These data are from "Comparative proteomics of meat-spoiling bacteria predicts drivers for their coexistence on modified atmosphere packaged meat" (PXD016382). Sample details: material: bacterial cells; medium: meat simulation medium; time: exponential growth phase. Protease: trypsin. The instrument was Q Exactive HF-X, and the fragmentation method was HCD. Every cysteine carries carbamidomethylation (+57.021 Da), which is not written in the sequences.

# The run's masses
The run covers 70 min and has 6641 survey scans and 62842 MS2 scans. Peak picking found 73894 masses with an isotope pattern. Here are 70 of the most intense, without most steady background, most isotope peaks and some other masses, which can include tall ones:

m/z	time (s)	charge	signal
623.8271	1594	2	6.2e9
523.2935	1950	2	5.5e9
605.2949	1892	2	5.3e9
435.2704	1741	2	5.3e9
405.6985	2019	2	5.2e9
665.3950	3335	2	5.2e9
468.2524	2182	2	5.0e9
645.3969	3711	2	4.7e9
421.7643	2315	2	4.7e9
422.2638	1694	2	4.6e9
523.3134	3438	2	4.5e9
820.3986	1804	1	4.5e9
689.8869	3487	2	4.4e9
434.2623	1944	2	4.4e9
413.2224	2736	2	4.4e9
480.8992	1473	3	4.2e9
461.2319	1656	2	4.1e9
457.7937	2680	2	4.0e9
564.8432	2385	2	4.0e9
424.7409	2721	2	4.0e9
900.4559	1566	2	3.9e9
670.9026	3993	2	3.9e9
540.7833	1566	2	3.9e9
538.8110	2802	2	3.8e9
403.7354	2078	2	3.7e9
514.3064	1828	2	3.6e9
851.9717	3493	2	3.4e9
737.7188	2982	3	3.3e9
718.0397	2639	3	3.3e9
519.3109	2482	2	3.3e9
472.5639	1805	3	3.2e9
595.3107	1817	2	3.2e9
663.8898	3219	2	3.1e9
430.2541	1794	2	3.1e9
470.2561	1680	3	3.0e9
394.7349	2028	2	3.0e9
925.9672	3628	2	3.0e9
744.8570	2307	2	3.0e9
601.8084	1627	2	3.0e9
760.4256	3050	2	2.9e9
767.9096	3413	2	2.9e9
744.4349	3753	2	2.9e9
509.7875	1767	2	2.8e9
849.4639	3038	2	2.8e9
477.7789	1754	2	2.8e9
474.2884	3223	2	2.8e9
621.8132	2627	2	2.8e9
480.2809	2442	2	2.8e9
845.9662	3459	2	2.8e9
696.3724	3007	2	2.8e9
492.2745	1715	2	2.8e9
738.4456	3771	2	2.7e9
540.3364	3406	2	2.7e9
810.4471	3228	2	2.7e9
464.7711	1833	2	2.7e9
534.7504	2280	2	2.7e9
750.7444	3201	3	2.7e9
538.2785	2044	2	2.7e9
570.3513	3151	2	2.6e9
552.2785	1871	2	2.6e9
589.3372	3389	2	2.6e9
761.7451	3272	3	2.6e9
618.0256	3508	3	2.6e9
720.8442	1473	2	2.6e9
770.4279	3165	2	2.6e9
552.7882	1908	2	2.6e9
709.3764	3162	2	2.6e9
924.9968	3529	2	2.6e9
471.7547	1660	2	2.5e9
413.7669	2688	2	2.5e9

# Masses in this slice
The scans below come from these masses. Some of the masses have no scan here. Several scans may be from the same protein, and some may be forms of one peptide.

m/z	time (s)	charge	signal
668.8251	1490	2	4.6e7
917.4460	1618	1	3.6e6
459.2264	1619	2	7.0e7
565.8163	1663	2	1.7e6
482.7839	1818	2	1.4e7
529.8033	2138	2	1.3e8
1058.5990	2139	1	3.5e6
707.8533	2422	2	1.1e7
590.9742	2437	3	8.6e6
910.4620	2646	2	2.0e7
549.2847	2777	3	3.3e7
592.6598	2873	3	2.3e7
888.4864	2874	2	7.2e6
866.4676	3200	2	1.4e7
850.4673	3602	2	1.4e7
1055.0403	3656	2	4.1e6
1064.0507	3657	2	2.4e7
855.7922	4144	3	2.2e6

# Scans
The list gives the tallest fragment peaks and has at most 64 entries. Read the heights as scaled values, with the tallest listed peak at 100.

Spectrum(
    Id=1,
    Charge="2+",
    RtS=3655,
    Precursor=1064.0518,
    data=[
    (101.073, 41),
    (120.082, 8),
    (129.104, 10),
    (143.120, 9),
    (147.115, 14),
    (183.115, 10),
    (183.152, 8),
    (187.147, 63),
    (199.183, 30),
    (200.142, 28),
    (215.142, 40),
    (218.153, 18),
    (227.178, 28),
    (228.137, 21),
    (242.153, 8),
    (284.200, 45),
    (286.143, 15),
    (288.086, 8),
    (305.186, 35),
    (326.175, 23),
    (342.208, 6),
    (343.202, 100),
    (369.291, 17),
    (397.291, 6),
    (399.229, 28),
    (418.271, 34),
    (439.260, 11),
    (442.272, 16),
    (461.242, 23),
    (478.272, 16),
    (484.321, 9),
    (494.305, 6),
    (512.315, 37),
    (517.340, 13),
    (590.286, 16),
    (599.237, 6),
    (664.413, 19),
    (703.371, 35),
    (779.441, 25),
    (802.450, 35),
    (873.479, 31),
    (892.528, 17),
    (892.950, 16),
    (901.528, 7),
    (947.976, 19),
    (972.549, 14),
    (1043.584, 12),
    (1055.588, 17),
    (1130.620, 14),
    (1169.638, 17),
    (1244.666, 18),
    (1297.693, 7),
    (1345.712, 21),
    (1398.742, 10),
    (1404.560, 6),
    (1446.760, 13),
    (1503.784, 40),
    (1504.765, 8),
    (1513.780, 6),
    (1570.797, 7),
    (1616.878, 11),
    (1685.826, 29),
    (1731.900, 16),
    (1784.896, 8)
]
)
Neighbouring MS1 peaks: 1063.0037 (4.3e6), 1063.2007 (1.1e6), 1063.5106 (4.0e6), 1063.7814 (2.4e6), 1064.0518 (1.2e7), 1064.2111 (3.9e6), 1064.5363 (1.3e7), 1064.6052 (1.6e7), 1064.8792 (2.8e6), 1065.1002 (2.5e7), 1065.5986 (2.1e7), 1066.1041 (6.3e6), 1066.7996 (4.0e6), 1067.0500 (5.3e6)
Suggested sequence: TIQVN(deam)GDTQNYIDFVLSAK, probability 0.99
Fragment matches: [(101.073, "immonium Q"), (120.082, "immonium F"), (129.104, "y1-H2O"), (147.115, "y1"), (187.147, "a2"), (200.142, "y2-H2O"), (215.142, "b2"), (218.153, "y2"), (228.137, "internal QV"), (242.153, "internal IQ"), (288.086, "internal N(deam)GD"), (305.186, "y3"), (326.175, "b3-NH3"), (343.202, "b3"), (418.271, "y4"), (442.272, "b4"), (517.340, "y5"), (664.413, "y6"), (779.441, "y7"), (892.528, "y8"), (892.950, "y16 2+"), (947.976, "y17-H2O 2+"), (1055.588, "y9"), (1169.638, "y10"), (1297.693, "y11"), (1398.742, "y12"), (1513.780, "y13"), (1570.797, "y14"), (1685.826, "y15"), (1784.896, "y16")]

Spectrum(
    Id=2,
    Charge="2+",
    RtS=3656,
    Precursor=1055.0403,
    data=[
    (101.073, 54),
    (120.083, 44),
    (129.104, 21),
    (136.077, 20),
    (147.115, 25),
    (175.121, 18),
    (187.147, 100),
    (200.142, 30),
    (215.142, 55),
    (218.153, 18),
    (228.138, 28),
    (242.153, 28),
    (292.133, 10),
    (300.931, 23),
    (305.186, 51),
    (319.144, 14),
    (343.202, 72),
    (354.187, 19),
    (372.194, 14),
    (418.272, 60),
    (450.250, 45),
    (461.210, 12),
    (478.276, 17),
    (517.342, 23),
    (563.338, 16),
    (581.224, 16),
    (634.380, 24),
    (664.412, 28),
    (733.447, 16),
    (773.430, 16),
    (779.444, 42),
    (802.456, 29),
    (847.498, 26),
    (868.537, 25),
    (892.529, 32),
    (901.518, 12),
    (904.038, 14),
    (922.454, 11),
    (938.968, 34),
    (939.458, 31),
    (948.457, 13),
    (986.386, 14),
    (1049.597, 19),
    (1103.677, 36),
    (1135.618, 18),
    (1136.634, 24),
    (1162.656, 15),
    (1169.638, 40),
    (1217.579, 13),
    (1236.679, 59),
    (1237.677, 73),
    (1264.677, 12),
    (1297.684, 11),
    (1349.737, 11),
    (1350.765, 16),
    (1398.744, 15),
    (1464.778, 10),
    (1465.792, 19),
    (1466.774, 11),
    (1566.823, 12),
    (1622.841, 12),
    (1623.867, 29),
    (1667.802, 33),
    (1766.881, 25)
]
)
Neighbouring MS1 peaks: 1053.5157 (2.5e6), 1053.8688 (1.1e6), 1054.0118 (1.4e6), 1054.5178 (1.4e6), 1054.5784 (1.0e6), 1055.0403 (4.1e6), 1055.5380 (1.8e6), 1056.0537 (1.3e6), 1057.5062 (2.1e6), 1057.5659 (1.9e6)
Compared with scan 1, the neutral mass is about 18.02 Da lighter. Shared peaks include that scan's y3, y4, y5, y6, y7, y8, y10 and y12. Moved by the same mass: scan 1's y15 to 1667.802, y16 to 1766.881.
Suggested sequence: TIQVN(-nh3)GDTQNYIDFVLSAK, probability 0.70
Fragment matches: [(101.073, "immonium Q"), (120.083, "immonium F"), (129.104, "y1-H2O"), (136.077, "immonium Y"), (147.115, "y1"), (187.147, "a2"), (200.142, "y2-H2O"), (215.142, "b2"), (218.153, "y2"), (228.138, "internal QV"), (242.153, "internal IQ"), (305.186, "y3"), (343.202, "b3"), (418.272, "y4"), (517.342, "y5"), (664.412, "y6"), (779.444, "y7"), (892.529, "y8"), (938.968, "y17-H2O 2+"), (939.458, "y17-NH3 2+"), (1169.638, "y10"), (1398.744, "y12"), (1667.802, "y15"), (1766.881, "y16")]

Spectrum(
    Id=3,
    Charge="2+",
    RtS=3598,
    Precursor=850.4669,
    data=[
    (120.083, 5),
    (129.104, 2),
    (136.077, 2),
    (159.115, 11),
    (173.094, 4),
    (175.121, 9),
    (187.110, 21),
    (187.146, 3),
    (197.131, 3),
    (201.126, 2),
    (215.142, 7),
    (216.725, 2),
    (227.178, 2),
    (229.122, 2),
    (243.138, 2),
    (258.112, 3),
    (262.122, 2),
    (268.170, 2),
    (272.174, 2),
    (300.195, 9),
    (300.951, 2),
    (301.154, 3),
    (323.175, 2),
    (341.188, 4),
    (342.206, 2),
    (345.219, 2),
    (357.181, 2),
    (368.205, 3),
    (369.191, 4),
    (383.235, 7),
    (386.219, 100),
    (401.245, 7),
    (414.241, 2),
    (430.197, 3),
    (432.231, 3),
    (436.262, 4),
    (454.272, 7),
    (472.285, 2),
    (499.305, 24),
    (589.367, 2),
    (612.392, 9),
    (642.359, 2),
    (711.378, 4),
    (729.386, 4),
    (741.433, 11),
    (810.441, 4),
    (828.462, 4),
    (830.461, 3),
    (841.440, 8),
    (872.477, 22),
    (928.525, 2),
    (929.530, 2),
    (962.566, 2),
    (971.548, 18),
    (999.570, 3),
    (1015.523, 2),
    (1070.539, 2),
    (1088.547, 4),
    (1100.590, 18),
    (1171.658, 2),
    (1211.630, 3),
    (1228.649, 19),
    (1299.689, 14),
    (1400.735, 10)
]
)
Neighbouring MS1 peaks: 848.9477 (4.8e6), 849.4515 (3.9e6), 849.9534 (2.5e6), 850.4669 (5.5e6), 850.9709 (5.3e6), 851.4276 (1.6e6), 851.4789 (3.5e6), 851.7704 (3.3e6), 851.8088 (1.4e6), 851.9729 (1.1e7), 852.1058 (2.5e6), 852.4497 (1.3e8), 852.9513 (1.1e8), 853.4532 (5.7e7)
Suggested sequence: SVLTAQEVMELIPNR, probability 0.99
Fragment matches: [(159.115, "a2"), (173.094, "internal TA"), (175.121, "y1"), (187.110, "b2"), (187.146, "internal LT-CO"), (197.131, "internal LT-H2O"), (201.126, "internal EV-CO"), (215.142, "internal LT"), (227.178, "internal LI"), (229.122, "internal EV"), (243.138, "internal EL"), (258.112, "internal QE"), (300.195, "b3"), (301.154, "internal TAQ"), (357.181, "internal QEV"), (369.191, "y3-NH3"), (383.235, "b4-H2O"), (386.219, "y3"), (401.245, "b4"), (414.241, "internal LTAQ"), (430.197, "internal TAQE"), (454.272, "b5-H2O"), (472.285, "b5"), (499.305, "y4"), (612.392, "y5"), (711.378, "b7-H2O"), (729.386, "b7"), (741.433, "y6"), (810.441, "b8-H2O"), (828.462, "b8"), (872.477, "y7"), (971.548, "y8"), (1070.539, "b10-H2O"), (1088.547, "b10"), (1100.590, "y9"), (1211.630, "y10-NH3"), (1228.649, "y10"), (1299.689, "y11"), (1400.735, "y12")]

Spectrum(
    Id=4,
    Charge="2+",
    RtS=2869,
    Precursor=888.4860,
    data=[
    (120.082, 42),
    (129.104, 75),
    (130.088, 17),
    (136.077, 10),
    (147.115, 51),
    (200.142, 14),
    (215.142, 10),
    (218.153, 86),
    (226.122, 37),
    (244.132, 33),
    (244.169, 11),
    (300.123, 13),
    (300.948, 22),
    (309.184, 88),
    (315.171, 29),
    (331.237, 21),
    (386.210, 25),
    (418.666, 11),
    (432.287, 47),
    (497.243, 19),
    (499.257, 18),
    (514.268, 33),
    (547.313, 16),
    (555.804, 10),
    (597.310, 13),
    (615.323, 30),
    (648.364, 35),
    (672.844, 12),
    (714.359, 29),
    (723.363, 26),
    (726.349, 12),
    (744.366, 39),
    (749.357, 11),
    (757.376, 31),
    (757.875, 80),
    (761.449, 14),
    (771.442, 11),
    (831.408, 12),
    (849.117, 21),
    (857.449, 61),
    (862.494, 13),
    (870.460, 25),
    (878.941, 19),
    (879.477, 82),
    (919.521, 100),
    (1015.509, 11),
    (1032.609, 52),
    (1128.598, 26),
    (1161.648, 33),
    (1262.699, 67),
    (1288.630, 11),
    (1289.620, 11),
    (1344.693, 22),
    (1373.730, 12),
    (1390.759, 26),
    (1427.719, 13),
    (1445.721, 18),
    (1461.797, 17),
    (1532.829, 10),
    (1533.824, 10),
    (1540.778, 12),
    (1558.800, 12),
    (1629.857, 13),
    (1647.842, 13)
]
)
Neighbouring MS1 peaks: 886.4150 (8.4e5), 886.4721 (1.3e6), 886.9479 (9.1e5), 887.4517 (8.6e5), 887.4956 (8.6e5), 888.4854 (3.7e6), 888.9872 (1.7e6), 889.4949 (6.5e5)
Suggested sequence: KDAAQTEIGTITDTIAK, probability 0.99
Fragment matches: [(129.104, "y1-H2O"), (130.088, "y1-NH3"), (147.115, "y1"), (200.142, "y2-H2O"), (215.142, "internal TI"), (218.153, "y2"), (226.122, "b2-H2O"), (244.132, "b2"), (315.171, "b3"), (331.237, "y3"), (386.210, "b4"), (432.287, "y4"), (497.243, "b5-NH3"), (499.257, "b10-H2O 2+"), (514.268, "b5"), (547.313, "y5"), (555.804, "b11-H2O 2+"), (597.310, "b6-H2O"), (615.323, "b12 2+"), (648.364, "y6"), (672.844, "b13 2+"), (714.359, "b14-H2O 2+"), (723.363, "b14 2+"), (726.349, "b7-H2O"), (744.366, "b7"), (761.449, "y7"), (857.449, "b8"), (862.494, "y8"), (879.477, "parent-H2O 2+"), (919.521, "y9"), (1015.509, "b10"), (1032.609, "y10"), (1128.598, "b11"), (1161.648, "y11"), (1262.699, "y12"), (1344.693, "b13"), (1373.730, "y13-NH3"), (1390.759, "y13"), (1427.719, "b14-H2O"), (1445.721, "b14"), (1461.797, "y14"), (1532.829, "y15"), (1533.824, "y15 13C"), (1540.778, "b15-H2O"), (1558.800, "b15"), (1629.857, "b16"), (1647.842, "y16")]

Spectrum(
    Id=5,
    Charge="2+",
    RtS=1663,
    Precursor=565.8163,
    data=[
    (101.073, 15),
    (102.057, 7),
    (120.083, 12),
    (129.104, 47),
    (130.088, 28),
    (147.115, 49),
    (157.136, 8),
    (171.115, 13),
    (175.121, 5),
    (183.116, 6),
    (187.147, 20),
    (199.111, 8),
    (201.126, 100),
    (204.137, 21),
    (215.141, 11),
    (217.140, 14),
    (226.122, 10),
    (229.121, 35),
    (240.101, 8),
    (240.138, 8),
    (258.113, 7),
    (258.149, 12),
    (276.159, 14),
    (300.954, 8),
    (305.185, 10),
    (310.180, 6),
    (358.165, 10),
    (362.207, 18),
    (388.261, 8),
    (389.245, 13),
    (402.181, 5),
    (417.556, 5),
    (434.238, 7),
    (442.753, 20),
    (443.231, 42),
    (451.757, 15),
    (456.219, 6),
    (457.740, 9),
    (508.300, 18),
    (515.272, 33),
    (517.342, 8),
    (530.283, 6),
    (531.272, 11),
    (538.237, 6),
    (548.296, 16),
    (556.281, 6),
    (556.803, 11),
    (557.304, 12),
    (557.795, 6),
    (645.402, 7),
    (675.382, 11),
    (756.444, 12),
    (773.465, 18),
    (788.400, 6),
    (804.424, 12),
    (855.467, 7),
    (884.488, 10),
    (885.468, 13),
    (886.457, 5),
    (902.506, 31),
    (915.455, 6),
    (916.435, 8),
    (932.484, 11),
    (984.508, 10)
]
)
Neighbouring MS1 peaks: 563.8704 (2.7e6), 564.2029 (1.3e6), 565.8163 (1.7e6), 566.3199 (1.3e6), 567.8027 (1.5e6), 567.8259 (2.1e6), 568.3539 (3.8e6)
Suggested sequence: DLEQQKLEK, probability 0.99
Fragment matches: [(101.073, "immonium Q"), (102.057, "immonium E"), (129.104, "y1-H2O"), (130.088, "y1-NH3"), (147.115, "y1"), (201.126, "a2"), (229.121, "b2"), (240.101, "internal EQ-H2O"), (258.113, "internal EQ"), (258.149, "y2-H2O"), (276.159, "y2"), (358.165, "b3"), (389.245, "y3"), (442.753, "y7-H2O 2+"), (451.757, "y7 2+"), (508.300, "y8 2+"), (517.342, "y4"), (557.304, "parent-NH3 2+"), (645.402, "y5"), (773.465, "y6"), (855.467, "b7"), (884.488, "y7-H2O"), (902.506, "y7"), (984.508, "b8")]

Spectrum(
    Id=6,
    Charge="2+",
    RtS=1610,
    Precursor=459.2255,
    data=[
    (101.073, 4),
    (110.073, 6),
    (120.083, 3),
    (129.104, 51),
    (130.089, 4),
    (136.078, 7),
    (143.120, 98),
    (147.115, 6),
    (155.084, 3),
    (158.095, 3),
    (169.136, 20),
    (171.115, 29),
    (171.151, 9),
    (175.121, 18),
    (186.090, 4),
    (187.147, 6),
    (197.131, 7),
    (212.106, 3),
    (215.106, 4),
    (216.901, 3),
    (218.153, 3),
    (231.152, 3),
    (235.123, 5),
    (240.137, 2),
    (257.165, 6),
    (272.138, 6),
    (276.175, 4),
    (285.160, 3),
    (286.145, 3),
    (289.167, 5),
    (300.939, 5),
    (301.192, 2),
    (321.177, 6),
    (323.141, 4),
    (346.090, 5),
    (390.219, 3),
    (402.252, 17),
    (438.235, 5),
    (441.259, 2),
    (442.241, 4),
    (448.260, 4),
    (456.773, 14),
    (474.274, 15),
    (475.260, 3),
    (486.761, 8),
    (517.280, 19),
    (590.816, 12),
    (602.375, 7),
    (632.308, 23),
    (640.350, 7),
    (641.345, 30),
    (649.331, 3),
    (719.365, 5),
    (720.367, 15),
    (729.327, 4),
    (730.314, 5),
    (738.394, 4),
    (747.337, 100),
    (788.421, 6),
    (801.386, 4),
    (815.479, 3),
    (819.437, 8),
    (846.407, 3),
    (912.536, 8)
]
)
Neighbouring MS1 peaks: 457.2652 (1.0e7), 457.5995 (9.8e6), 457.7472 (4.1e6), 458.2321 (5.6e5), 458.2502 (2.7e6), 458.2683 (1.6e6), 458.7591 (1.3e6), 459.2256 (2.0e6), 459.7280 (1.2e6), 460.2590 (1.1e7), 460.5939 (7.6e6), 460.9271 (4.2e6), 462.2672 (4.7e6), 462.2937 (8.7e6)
Suggested sequence: AVDDDINR, probability 0.99
Fragment matches: [(143.120, "a2"), (158.095, "y1-NH3"), (171.115, "b2"), (175.121, "y1"), (215.106, "internal VD"), (272.138, "y2-NH3"), (286.145, "b3"), (289.167, "y2"), (346.090, "internal DDD"), (402.252, "y3"), (517.280, "y4"), (632.308, "y5"), (729.327, "y6-H2O"), (730.314, "y6-NH3"), (747.337, "y6"), (846.407, "y7")]

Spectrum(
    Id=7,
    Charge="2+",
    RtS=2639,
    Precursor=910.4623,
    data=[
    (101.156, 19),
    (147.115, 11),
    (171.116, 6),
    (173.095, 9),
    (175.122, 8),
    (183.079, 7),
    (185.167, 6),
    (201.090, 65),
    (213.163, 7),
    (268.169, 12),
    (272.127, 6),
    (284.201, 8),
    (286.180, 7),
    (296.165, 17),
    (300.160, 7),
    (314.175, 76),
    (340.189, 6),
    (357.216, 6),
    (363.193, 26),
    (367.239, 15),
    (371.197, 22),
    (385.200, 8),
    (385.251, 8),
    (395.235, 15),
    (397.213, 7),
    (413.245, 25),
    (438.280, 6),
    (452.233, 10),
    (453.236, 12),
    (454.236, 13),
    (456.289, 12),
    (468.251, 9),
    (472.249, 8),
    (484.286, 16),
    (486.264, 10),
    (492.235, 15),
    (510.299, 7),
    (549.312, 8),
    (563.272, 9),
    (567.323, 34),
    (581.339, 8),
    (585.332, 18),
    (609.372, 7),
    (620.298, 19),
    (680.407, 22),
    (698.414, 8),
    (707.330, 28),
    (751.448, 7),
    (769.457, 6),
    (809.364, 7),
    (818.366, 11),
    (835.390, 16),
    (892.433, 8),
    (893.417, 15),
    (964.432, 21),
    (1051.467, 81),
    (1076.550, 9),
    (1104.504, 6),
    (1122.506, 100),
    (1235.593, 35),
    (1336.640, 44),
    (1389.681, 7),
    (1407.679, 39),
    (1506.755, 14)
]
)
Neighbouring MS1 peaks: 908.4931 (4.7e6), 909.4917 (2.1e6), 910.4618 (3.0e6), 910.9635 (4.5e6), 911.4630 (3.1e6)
Suggested sequence: EAIVATLASEQSGAESEK, probability 0.99
Fragment matches: [(147.115, "y1"), (171.116, "internal VA"), (173.095, "a2"), (183.079, "b2-H2O"), (185.167, "internal IV-CO"), (201.090, "b2"), (213.163, "internal IV"), (284.201, "internal AIV"), (286.180, "a3"), (296.165, "b3-H2O"), (314.175, "b3"), (357.216, "internal ATLA"), (363.193, "y3"), (385.251, "a4"), (395.235, "b4-H2O"), (413.245, "b4"), (456.289, "a5"), (484.286, "b5"), (492.235, "y4"), (563.272, "y5"), (567.323, "b6-H2O"), (585.332, "b6"), (620.298, "y6"), (680.407, "b7-H2O"), (698.414, "b7"), (707.330, "y7"), (751.448, "b8-H2O"), (769.457, "b8"), (818.366, "y8-NH3"), (835.390, "y8"), (964.432, "y9"), (1051.467, "y10"), (1104.504, "y11-H2O"), (1122.506, "y11"), (1235.593, "y12"), (1336.640, "y13"), (1407.679, "y14"), (1506.755, "y15")]

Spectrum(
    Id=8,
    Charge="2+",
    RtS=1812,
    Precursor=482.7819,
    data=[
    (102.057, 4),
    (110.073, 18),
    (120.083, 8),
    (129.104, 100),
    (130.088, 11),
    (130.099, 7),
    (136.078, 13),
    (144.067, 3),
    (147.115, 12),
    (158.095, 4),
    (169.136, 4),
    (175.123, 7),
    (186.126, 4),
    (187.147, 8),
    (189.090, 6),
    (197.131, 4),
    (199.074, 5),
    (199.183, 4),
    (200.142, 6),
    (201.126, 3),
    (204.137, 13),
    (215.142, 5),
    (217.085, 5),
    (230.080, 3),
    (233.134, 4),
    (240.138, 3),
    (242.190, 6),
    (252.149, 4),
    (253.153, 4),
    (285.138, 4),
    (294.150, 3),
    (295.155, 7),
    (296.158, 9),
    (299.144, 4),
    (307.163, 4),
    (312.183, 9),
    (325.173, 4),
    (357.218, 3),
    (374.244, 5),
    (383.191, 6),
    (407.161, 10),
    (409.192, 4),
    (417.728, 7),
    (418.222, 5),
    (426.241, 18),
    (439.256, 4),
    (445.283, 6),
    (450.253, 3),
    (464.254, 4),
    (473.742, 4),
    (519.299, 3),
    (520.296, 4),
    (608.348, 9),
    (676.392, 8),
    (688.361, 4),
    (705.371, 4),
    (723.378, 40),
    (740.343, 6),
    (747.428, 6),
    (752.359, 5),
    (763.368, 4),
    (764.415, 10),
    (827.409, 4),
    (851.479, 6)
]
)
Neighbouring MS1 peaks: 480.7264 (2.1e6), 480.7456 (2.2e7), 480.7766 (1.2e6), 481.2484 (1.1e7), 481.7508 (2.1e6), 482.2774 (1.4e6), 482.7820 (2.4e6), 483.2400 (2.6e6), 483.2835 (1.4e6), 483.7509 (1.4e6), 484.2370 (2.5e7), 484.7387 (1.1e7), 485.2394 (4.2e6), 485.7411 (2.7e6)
Suggested sequence: LKDYAGIGK, probability 0.99
Fragment matches: [(129.104, "y1-H2O"), (130.088, "y1-NH3"), (136.078, "immonium Y"), (147.115, "y1"), (186.126, "y2-H2O"), (204.137, "y2"), (242.190, "b2"), (357.218, "b3"), (374.244, "y4"), (407.161, "internal DYAG"), (417.728, "y8-NH3 2+"), (426.241, "y8 2+"), (445.283, "y5"), (608.348, "y6"), (705.371, "y7-H2O"), (723.378, "y7"), (851.479, "y8")]

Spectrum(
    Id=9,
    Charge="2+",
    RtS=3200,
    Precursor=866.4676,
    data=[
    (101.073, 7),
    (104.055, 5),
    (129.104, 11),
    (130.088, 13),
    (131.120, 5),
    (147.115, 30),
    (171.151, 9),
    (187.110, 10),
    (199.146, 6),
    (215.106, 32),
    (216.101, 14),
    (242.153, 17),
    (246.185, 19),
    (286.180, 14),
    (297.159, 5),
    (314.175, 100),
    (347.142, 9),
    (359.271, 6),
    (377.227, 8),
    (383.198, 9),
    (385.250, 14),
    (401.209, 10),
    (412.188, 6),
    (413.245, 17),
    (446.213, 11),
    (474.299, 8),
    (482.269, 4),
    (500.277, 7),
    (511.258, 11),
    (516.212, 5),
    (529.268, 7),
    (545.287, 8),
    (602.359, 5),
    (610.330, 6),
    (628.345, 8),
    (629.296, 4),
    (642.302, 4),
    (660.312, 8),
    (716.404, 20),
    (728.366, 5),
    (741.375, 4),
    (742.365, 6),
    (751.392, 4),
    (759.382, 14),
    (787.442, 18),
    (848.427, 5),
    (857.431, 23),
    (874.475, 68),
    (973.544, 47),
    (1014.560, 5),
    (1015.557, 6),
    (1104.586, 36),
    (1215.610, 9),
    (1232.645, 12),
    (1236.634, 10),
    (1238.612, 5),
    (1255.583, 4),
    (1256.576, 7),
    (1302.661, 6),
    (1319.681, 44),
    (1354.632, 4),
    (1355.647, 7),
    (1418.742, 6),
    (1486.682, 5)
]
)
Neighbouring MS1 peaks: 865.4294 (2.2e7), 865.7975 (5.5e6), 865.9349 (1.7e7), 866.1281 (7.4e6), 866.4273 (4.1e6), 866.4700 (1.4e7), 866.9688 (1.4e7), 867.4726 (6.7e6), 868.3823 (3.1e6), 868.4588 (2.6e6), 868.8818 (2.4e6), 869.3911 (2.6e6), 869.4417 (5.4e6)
Suggested sequence: VDVVSQMVSANQDLVK, probability 0.90
Fragment matches: [(101.073, "immonium Q"), (104.055, "immonium M"), (129.104, "y1-H2O"), (130.088, "y1-NH3"), (147.115, "y1"), (171.151, "internal VV-CO"), (187.110, "a2"), (199.146, "internal VV"), (215.106, "b2"), (216.101, "internal SQ"), (246.185, "y2"), (286.180, "a3"), (314.175, "b3"), (347.142, "internal SQM"), (359.271, "y3"), (385.250, "a4"), (401.209, "internal DVVS"), (413.245, "b4"), (446.213, "internal VSQM"), (474.299, "y4"), (482.269, "b5-H2O"), (500.277, "b5"), (602.359, "y5"), (610.330, "b6-H2O"), (628.345, "b6"), (716.404, "y6"), (741.375, "b7-H2O"), (759.382, "b7"), (787.442, "y7"), (874.475, "y8"), (973.544, "y9"), (1104.586, "y10"), (1215.610, "y11-NH3"), (1232.645, "y11"), (1302.661, "y12-NH3"), (1319.681, "y12"), (1355.647, "b13-H2O"), (1418.742, "y13")]

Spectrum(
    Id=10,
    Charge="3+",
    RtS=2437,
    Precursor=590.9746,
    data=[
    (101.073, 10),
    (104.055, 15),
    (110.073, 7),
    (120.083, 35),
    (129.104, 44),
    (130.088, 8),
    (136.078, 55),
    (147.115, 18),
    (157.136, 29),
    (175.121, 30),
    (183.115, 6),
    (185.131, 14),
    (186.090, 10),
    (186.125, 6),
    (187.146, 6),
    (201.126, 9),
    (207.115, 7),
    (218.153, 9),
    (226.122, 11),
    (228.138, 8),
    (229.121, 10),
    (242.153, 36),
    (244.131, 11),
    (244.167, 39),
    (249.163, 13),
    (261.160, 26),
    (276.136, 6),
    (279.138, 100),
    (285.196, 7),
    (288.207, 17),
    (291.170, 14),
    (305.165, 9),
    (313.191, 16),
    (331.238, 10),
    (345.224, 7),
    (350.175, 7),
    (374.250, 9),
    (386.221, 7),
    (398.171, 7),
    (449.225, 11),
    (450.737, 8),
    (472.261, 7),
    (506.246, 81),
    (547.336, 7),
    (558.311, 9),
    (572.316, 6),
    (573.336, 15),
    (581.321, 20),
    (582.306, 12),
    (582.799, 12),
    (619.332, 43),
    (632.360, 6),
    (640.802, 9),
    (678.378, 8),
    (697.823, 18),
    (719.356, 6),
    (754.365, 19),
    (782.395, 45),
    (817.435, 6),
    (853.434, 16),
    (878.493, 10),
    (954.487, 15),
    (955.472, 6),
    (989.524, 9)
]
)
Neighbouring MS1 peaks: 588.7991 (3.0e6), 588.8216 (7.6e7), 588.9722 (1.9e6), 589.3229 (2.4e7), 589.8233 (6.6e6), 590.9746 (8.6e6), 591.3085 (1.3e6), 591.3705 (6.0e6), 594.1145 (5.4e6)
Suggested sequence: LDKFQGQTAYLGGMNK, probability 0.99
Fragment matches: [(101.073, "immonium Q"), (104.055, "immonium M"), (120.083, "immonium F"), (129.104, "y1-H2O"), (130.088, "y1-NH3"), (136.078, "immonium Y"), (147.115, "y1"), (201.126, "a2"), (228.138, "internal LGG"), (229.121, "b2"), (244.131, "y2-NH3"), (261.160, "y2"), (449.225, "y4"), (450.737, "b8-H2O 2+"), (506.246, "y5"), (619.332, "y6"), (782.395, "y7"), (817.435, "b7"), (853.434, "y8"), (954.487, "y9"), (989.524, "b9")]

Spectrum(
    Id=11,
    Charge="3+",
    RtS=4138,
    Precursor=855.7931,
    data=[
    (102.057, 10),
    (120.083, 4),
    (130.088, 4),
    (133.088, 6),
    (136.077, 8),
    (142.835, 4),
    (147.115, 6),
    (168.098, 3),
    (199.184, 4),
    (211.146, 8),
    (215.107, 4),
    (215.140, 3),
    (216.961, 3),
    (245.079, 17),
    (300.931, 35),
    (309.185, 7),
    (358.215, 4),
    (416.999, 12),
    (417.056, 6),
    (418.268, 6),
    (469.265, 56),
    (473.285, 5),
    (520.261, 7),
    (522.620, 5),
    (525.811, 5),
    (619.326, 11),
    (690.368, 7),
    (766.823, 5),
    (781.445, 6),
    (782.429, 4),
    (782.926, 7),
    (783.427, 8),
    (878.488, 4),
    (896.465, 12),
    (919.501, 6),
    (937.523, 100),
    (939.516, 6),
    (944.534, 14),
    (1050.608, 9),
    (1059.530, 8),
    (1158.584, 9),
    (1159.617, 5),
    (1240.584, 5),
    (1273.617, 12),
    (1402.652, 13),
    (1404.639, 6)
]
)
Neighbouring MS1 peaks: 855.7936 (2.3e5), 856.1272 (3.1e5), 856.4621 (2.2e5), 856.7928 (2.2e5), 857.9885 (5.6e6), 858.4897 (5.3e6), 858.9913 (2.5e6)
Suggested sequence: YPIFFIDYVDELIPGEHVVATK, probability 0.90
Fragment matches: [(102.057, "immonium E"), (120.083, "immonium F"), (130.088, "y1-NH3"), (136.077, "immonium Y"), (147.115, "y1"), (211.146, "internal PI"), (215.107, "internal VD"), (245.079, "internal DE"), (358.215, "internal PIF"), (418.268, "y4"), (469.265, "y9 2+"), (520.261, "internal PGEHV"), (525.811, "y10 2+"), (619.326, "internal PGEHVV"), (781.445, "b6"), (783.427, "y7"), (896.465, "b7"), (919.501, "y9-H2O"), (937.523, "y9"), (1050.608, "y10"), (1059.530, "b8"), (1158.584, "b9"), (1159.617, "b20 2+"), (1273.617, "b10"), (1402.652, "b11")]

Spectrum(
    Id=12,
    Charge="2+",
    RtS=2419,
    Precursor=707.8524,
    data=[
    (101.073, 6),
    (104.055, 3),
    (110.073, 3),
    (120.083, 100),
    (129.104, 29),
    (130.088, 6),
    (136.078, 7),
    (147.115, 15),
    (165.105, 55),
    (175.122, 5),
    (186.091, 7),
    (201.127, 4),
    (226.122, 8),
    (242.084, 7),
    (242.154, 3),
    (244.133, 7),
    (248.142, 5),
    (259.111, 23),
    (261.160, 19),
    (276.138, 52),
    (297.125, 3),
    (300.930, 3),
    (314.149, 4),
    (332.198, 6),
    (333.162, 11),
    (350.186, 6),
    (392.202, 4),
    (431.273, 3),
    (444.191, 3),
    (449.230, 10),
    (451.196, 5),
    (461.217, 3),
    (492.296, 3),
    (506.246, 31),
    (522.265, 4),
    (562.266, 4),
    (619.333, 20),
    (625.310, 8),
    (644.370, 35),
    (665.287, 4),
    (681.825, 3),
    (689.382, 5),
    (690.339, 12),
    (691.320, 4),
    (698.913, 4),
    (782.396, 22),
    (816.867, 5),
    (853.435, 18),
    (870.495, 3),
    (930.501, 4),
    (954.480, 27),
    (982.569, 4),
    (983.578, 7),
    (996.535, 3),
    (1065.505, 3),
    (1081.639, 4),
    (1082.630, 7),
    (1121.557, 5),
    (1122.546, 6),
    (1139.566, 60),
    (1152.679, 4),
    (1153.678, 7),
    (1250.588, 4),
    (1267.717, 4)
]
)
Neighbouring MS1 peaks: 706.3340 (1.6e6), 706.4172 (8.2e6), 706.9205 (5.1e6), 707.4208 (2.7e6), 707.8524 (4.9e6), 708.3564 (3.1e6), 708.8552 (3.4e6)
Relative to scan 10, this peptide measures about 356.21 Da lighter. Recurring here: that scan's y1, y2, y5, y6, y7, y8 and y9. Shifted by that mass: scan 10's b7 to 461.217 (b4 here).
Suggested sequence: FQGQTAYLGGMNK, probability 0.99
Fragment matches: [(101.073, "immonium Q"), (104.055, "immonium M"), (120.083, "immonium F"), (129.104, "y1-H2O"), (130.088, "y1-NH3"), (136.078, "immonium Y"), (147.115, "y1"), (186.091, "internal QG"), (244.133, "y2-NH3"), (248.142, "a2"), (259.111, "b2-NH3"), (261.160, "y2"), (276.138, "b2"), (314.149, "internal QGQ"), (333.162, "b3"), (392.202, "y3"), (444.191, "b4-NH3"), (461.217, "b4"), (506.246, "y5"), (562.266, "b5"), (619.333, "y6"), (625.310, "y12-H2O 2+"), (782.396, "y7"), (853.435, "y8"), (954.480, "y9"), (1121.557, "y11-H2O"), (1122.546, "y11-NH3"), (1139.566, "y11"), (1250.588, "y12-NH3")]

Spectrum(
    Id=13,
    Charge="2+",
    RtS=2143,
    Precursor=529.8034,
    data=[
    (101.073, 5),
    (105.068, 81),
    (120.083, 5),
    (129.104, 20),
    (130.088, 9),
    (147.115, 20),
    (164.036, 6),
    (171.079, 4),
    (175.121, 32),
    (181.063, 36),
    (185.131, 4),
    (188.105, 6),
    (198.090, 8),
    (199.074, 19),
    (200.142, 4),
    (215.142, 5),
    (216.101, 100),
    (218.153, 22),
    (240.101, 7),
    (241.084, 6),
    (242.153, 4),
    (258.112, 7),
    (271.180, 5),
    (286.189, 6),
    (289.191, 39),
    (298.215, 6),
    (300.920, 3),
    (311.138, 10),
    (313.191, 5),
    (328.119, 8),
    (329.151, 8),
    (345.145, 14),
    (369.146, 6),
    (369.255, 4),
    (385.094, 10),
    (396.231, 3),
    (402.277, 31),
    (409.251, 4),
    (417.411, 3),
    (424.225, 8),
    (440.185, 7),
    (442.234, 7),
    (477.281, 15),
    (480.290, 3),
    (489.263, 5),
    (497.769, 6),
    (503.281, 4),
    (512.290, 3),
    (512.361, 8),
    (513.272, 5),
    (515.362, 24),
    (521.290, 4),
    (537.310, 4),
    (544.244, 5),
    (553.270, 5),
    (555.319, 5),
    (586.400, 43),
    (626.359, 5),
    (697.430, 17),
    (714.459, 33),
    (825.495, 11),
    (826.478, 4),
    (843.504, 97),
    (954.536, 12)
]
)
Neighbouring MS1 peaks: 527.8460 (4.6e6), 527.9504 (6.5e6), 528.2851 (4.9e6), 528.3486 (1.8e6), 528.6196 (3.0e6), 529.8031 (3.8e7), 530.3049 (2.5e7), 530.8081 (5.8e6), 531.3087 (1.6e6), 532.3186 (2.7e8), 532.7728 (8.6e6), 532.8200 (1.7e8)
Suggested sequence: SQEQALLAAK, probability 0.99
Fragment matches: [(101.073, "immonium Q"), (129.104, "y1-H2O"), (130.088, "y1-NH3"), (147.115, "y1"), (185.131, "internal AL"), (188.105, "a2"), (198.090, "b2-H2O"), (199.074, "b2-NH3"), (200.142, "y2-H2O"), (216.101, "b2"), (218.153, "y2"), (240.101, "internal QE-H2O"), (258.112, "internal QE"), (271.180, "y3-H2O"), (289.191, "y3"), (298.215, "internal ALL"), (311.138, "internal EQA-H2O"), (313.191, "internal QAL"), (328.119, "b3-NH3"), (329.151, "internal EQA"), (345.145, "b3"), (369.255, "internal ALLA"), (402.277, "y4"), (442.234, "internal EQAL"), (477.281, "y9-H2O 2+"), (515.362, "y5"), (521.290, "parent-NH3 2+"), (544.244, "b5"), (586.400, "y6"), (697.430, "y7-NH3"), (714.459, "y7"), (825.495, "y8-H2O"), (826.478, "y8-NH3"), (843.504, "y8"), (954.536, "y9-NH3")]

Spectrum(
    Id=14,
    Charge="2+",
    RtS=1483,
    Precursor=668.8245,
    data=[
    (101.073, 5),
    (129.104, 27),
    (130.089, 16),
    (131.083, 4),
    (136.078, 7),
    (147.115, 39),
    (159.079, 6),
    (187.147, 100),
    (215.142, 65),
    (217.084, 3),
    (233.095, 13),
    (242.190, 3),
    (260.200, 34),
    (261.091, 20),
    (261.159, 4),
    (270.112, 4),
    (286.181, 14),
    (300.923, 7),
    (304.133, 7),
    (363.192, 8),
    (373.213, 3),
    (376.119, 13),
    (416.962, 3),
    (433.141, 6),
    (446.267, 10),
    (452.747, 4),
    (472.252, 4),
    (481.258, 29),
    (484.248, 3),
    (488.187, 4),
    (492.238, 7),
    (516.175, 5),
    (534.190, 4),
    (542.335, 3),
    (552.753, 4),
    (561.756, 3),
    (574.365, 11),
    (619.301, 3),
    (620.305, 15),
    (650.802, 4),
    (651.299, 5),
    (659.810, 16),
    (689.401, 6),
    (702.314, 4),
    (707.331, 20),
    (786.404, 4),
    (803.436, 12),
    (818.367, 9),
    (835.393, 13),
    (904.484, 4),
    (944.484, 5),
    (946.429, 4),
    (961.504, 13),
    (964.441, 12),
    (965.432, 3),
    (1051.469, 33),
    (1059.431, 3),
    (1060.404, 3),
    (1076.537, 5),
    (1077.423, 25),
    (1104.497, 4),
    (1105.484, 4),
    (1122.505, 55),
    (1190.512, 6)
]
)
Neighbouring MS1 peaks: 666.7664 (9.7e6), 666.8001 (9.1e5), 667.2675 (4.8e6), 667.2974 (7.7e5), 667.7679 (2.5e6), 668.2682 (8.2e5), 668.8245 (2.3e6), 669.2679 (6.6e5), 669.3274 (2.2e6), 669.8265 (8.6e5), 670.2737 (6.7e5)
Relative to scan 7, this peptide measures about 483.28 Da lighter. The peaks in common include that scan's y1, y3, y4, y7, y8, y9, y10 and y11. Moved by the same mass: scan 7's b7 to 215.142 (b2 here), b8 to 286.181 (b3 here).
Suggested sequence: TLASEQSGAESEK, probability 0.99
Fragment matches: [(101.073, "immonium Q"), (129.104, "y1-H2O"), (130.089, "y1-NH3"), (131.083, "internal AS-CO"), (147.115, "y1"), (159.079, "internal AS"), (187.147, "a2"), (215.142, "b2"), (217.084, "internal SE"), (286.181, "b3"), (363.192, "y3"), (373.213, "b4"), (484.248, "b5-H2O"), (492.238, "y4"), (552.753, "y11-H2O 2+"), (561.756, "y11 2+"), (707.331, "y7"), (818.367, "y8-NH3"), (835.393, "y8"), (946.429, "y9-H2O"), (964.441, "y9"), (1051.469, "y10"), (1104.497, "y11-H2O"), (1105.484, "y11-NH3"), (1122.505, "y11")]

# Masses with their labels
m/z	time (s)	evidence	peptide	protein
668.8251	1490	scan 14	TLASEQSGAESEK	NlpC/P60 family protein (A0AAW9JQM7)
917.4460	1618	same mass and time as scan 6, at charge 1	AVDDDINR	NlpC/P60 family protein (A0AAW9JQM7)
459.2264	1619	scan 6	AVDDDINR	NlpC/P60 family protein (A0AAW9JQM7)
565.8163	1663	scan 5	DLEQQKLEK	NlpC/P60 family protein (A0AAW9JQM7)
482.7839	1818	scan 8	LKDYAGIGK	fabZ
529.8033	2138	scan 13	SQEQALLAAK	NlpC/P60 family protein (A0AAW9JQM7)
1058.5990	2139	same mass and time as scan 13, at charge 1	SQEQALLAAK	NlpC/P60 family protein (A0AAW9JQM7)
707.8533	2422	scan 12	FQGQTAYLGGMNK	fabZ
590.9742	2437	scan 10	LDKFQGQTAYLGGMNK	fabZ
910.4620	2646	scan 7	EAIVATLASEQSGAESEK	NlpC/P60 family protein (A0AAW9JQM7)
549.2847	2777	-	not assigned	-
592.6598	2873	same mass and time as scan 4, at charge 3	KDAAQTEIGTITDTIAK	NlpC/P60 family protein (A0AAW9JQM7)
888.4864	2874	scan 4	KDAAQTEIGTITDTIAK	NlpC/P60 family protein (A0AAW9JQM7)
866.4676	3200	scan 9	VDVVSQMVSANQDLVK	NlpC/P60 family protein (A0AAW9JQM7)
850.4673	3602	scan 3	SVLTAQEVMELIPNR	fabZ
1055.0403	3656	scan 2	TIQVN(-nh3)GDTQNYIDFVLSAK (uncertain)	NlpC/P60 family protein (A0AAW9JQM7), if the peptide is right
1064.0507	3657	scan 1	TIQVN(deam)GDTQNYIDFVLSAK	NlpC/P60 family protein (A0AAW9JQM7)
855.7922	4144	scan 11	YPIFFIDYVDELIPGEHVVATK	fabZ

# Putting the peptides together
- Scans 1, 4, 5, 6, 7, 9, 13 and 14: 8 peptides of NlpC/P60 family protein (RAK27_08895, A0AAW9JQM7). These scans cover residues 28-35, 47-63, 109-127, 136-151, 171-180 and 187-213 of its 384 residues. Scan 2 may belong here too.
- Scans 3, 8, 10, 11 and 12: 5 peptides of 3-hydroxyacyl-[acyl-carrier-protein] dehydratase FabZ (fabZ, A0AAW9K3A8). These scans cover residues 2-38, 77-92 and 114-122 of its 143 residues.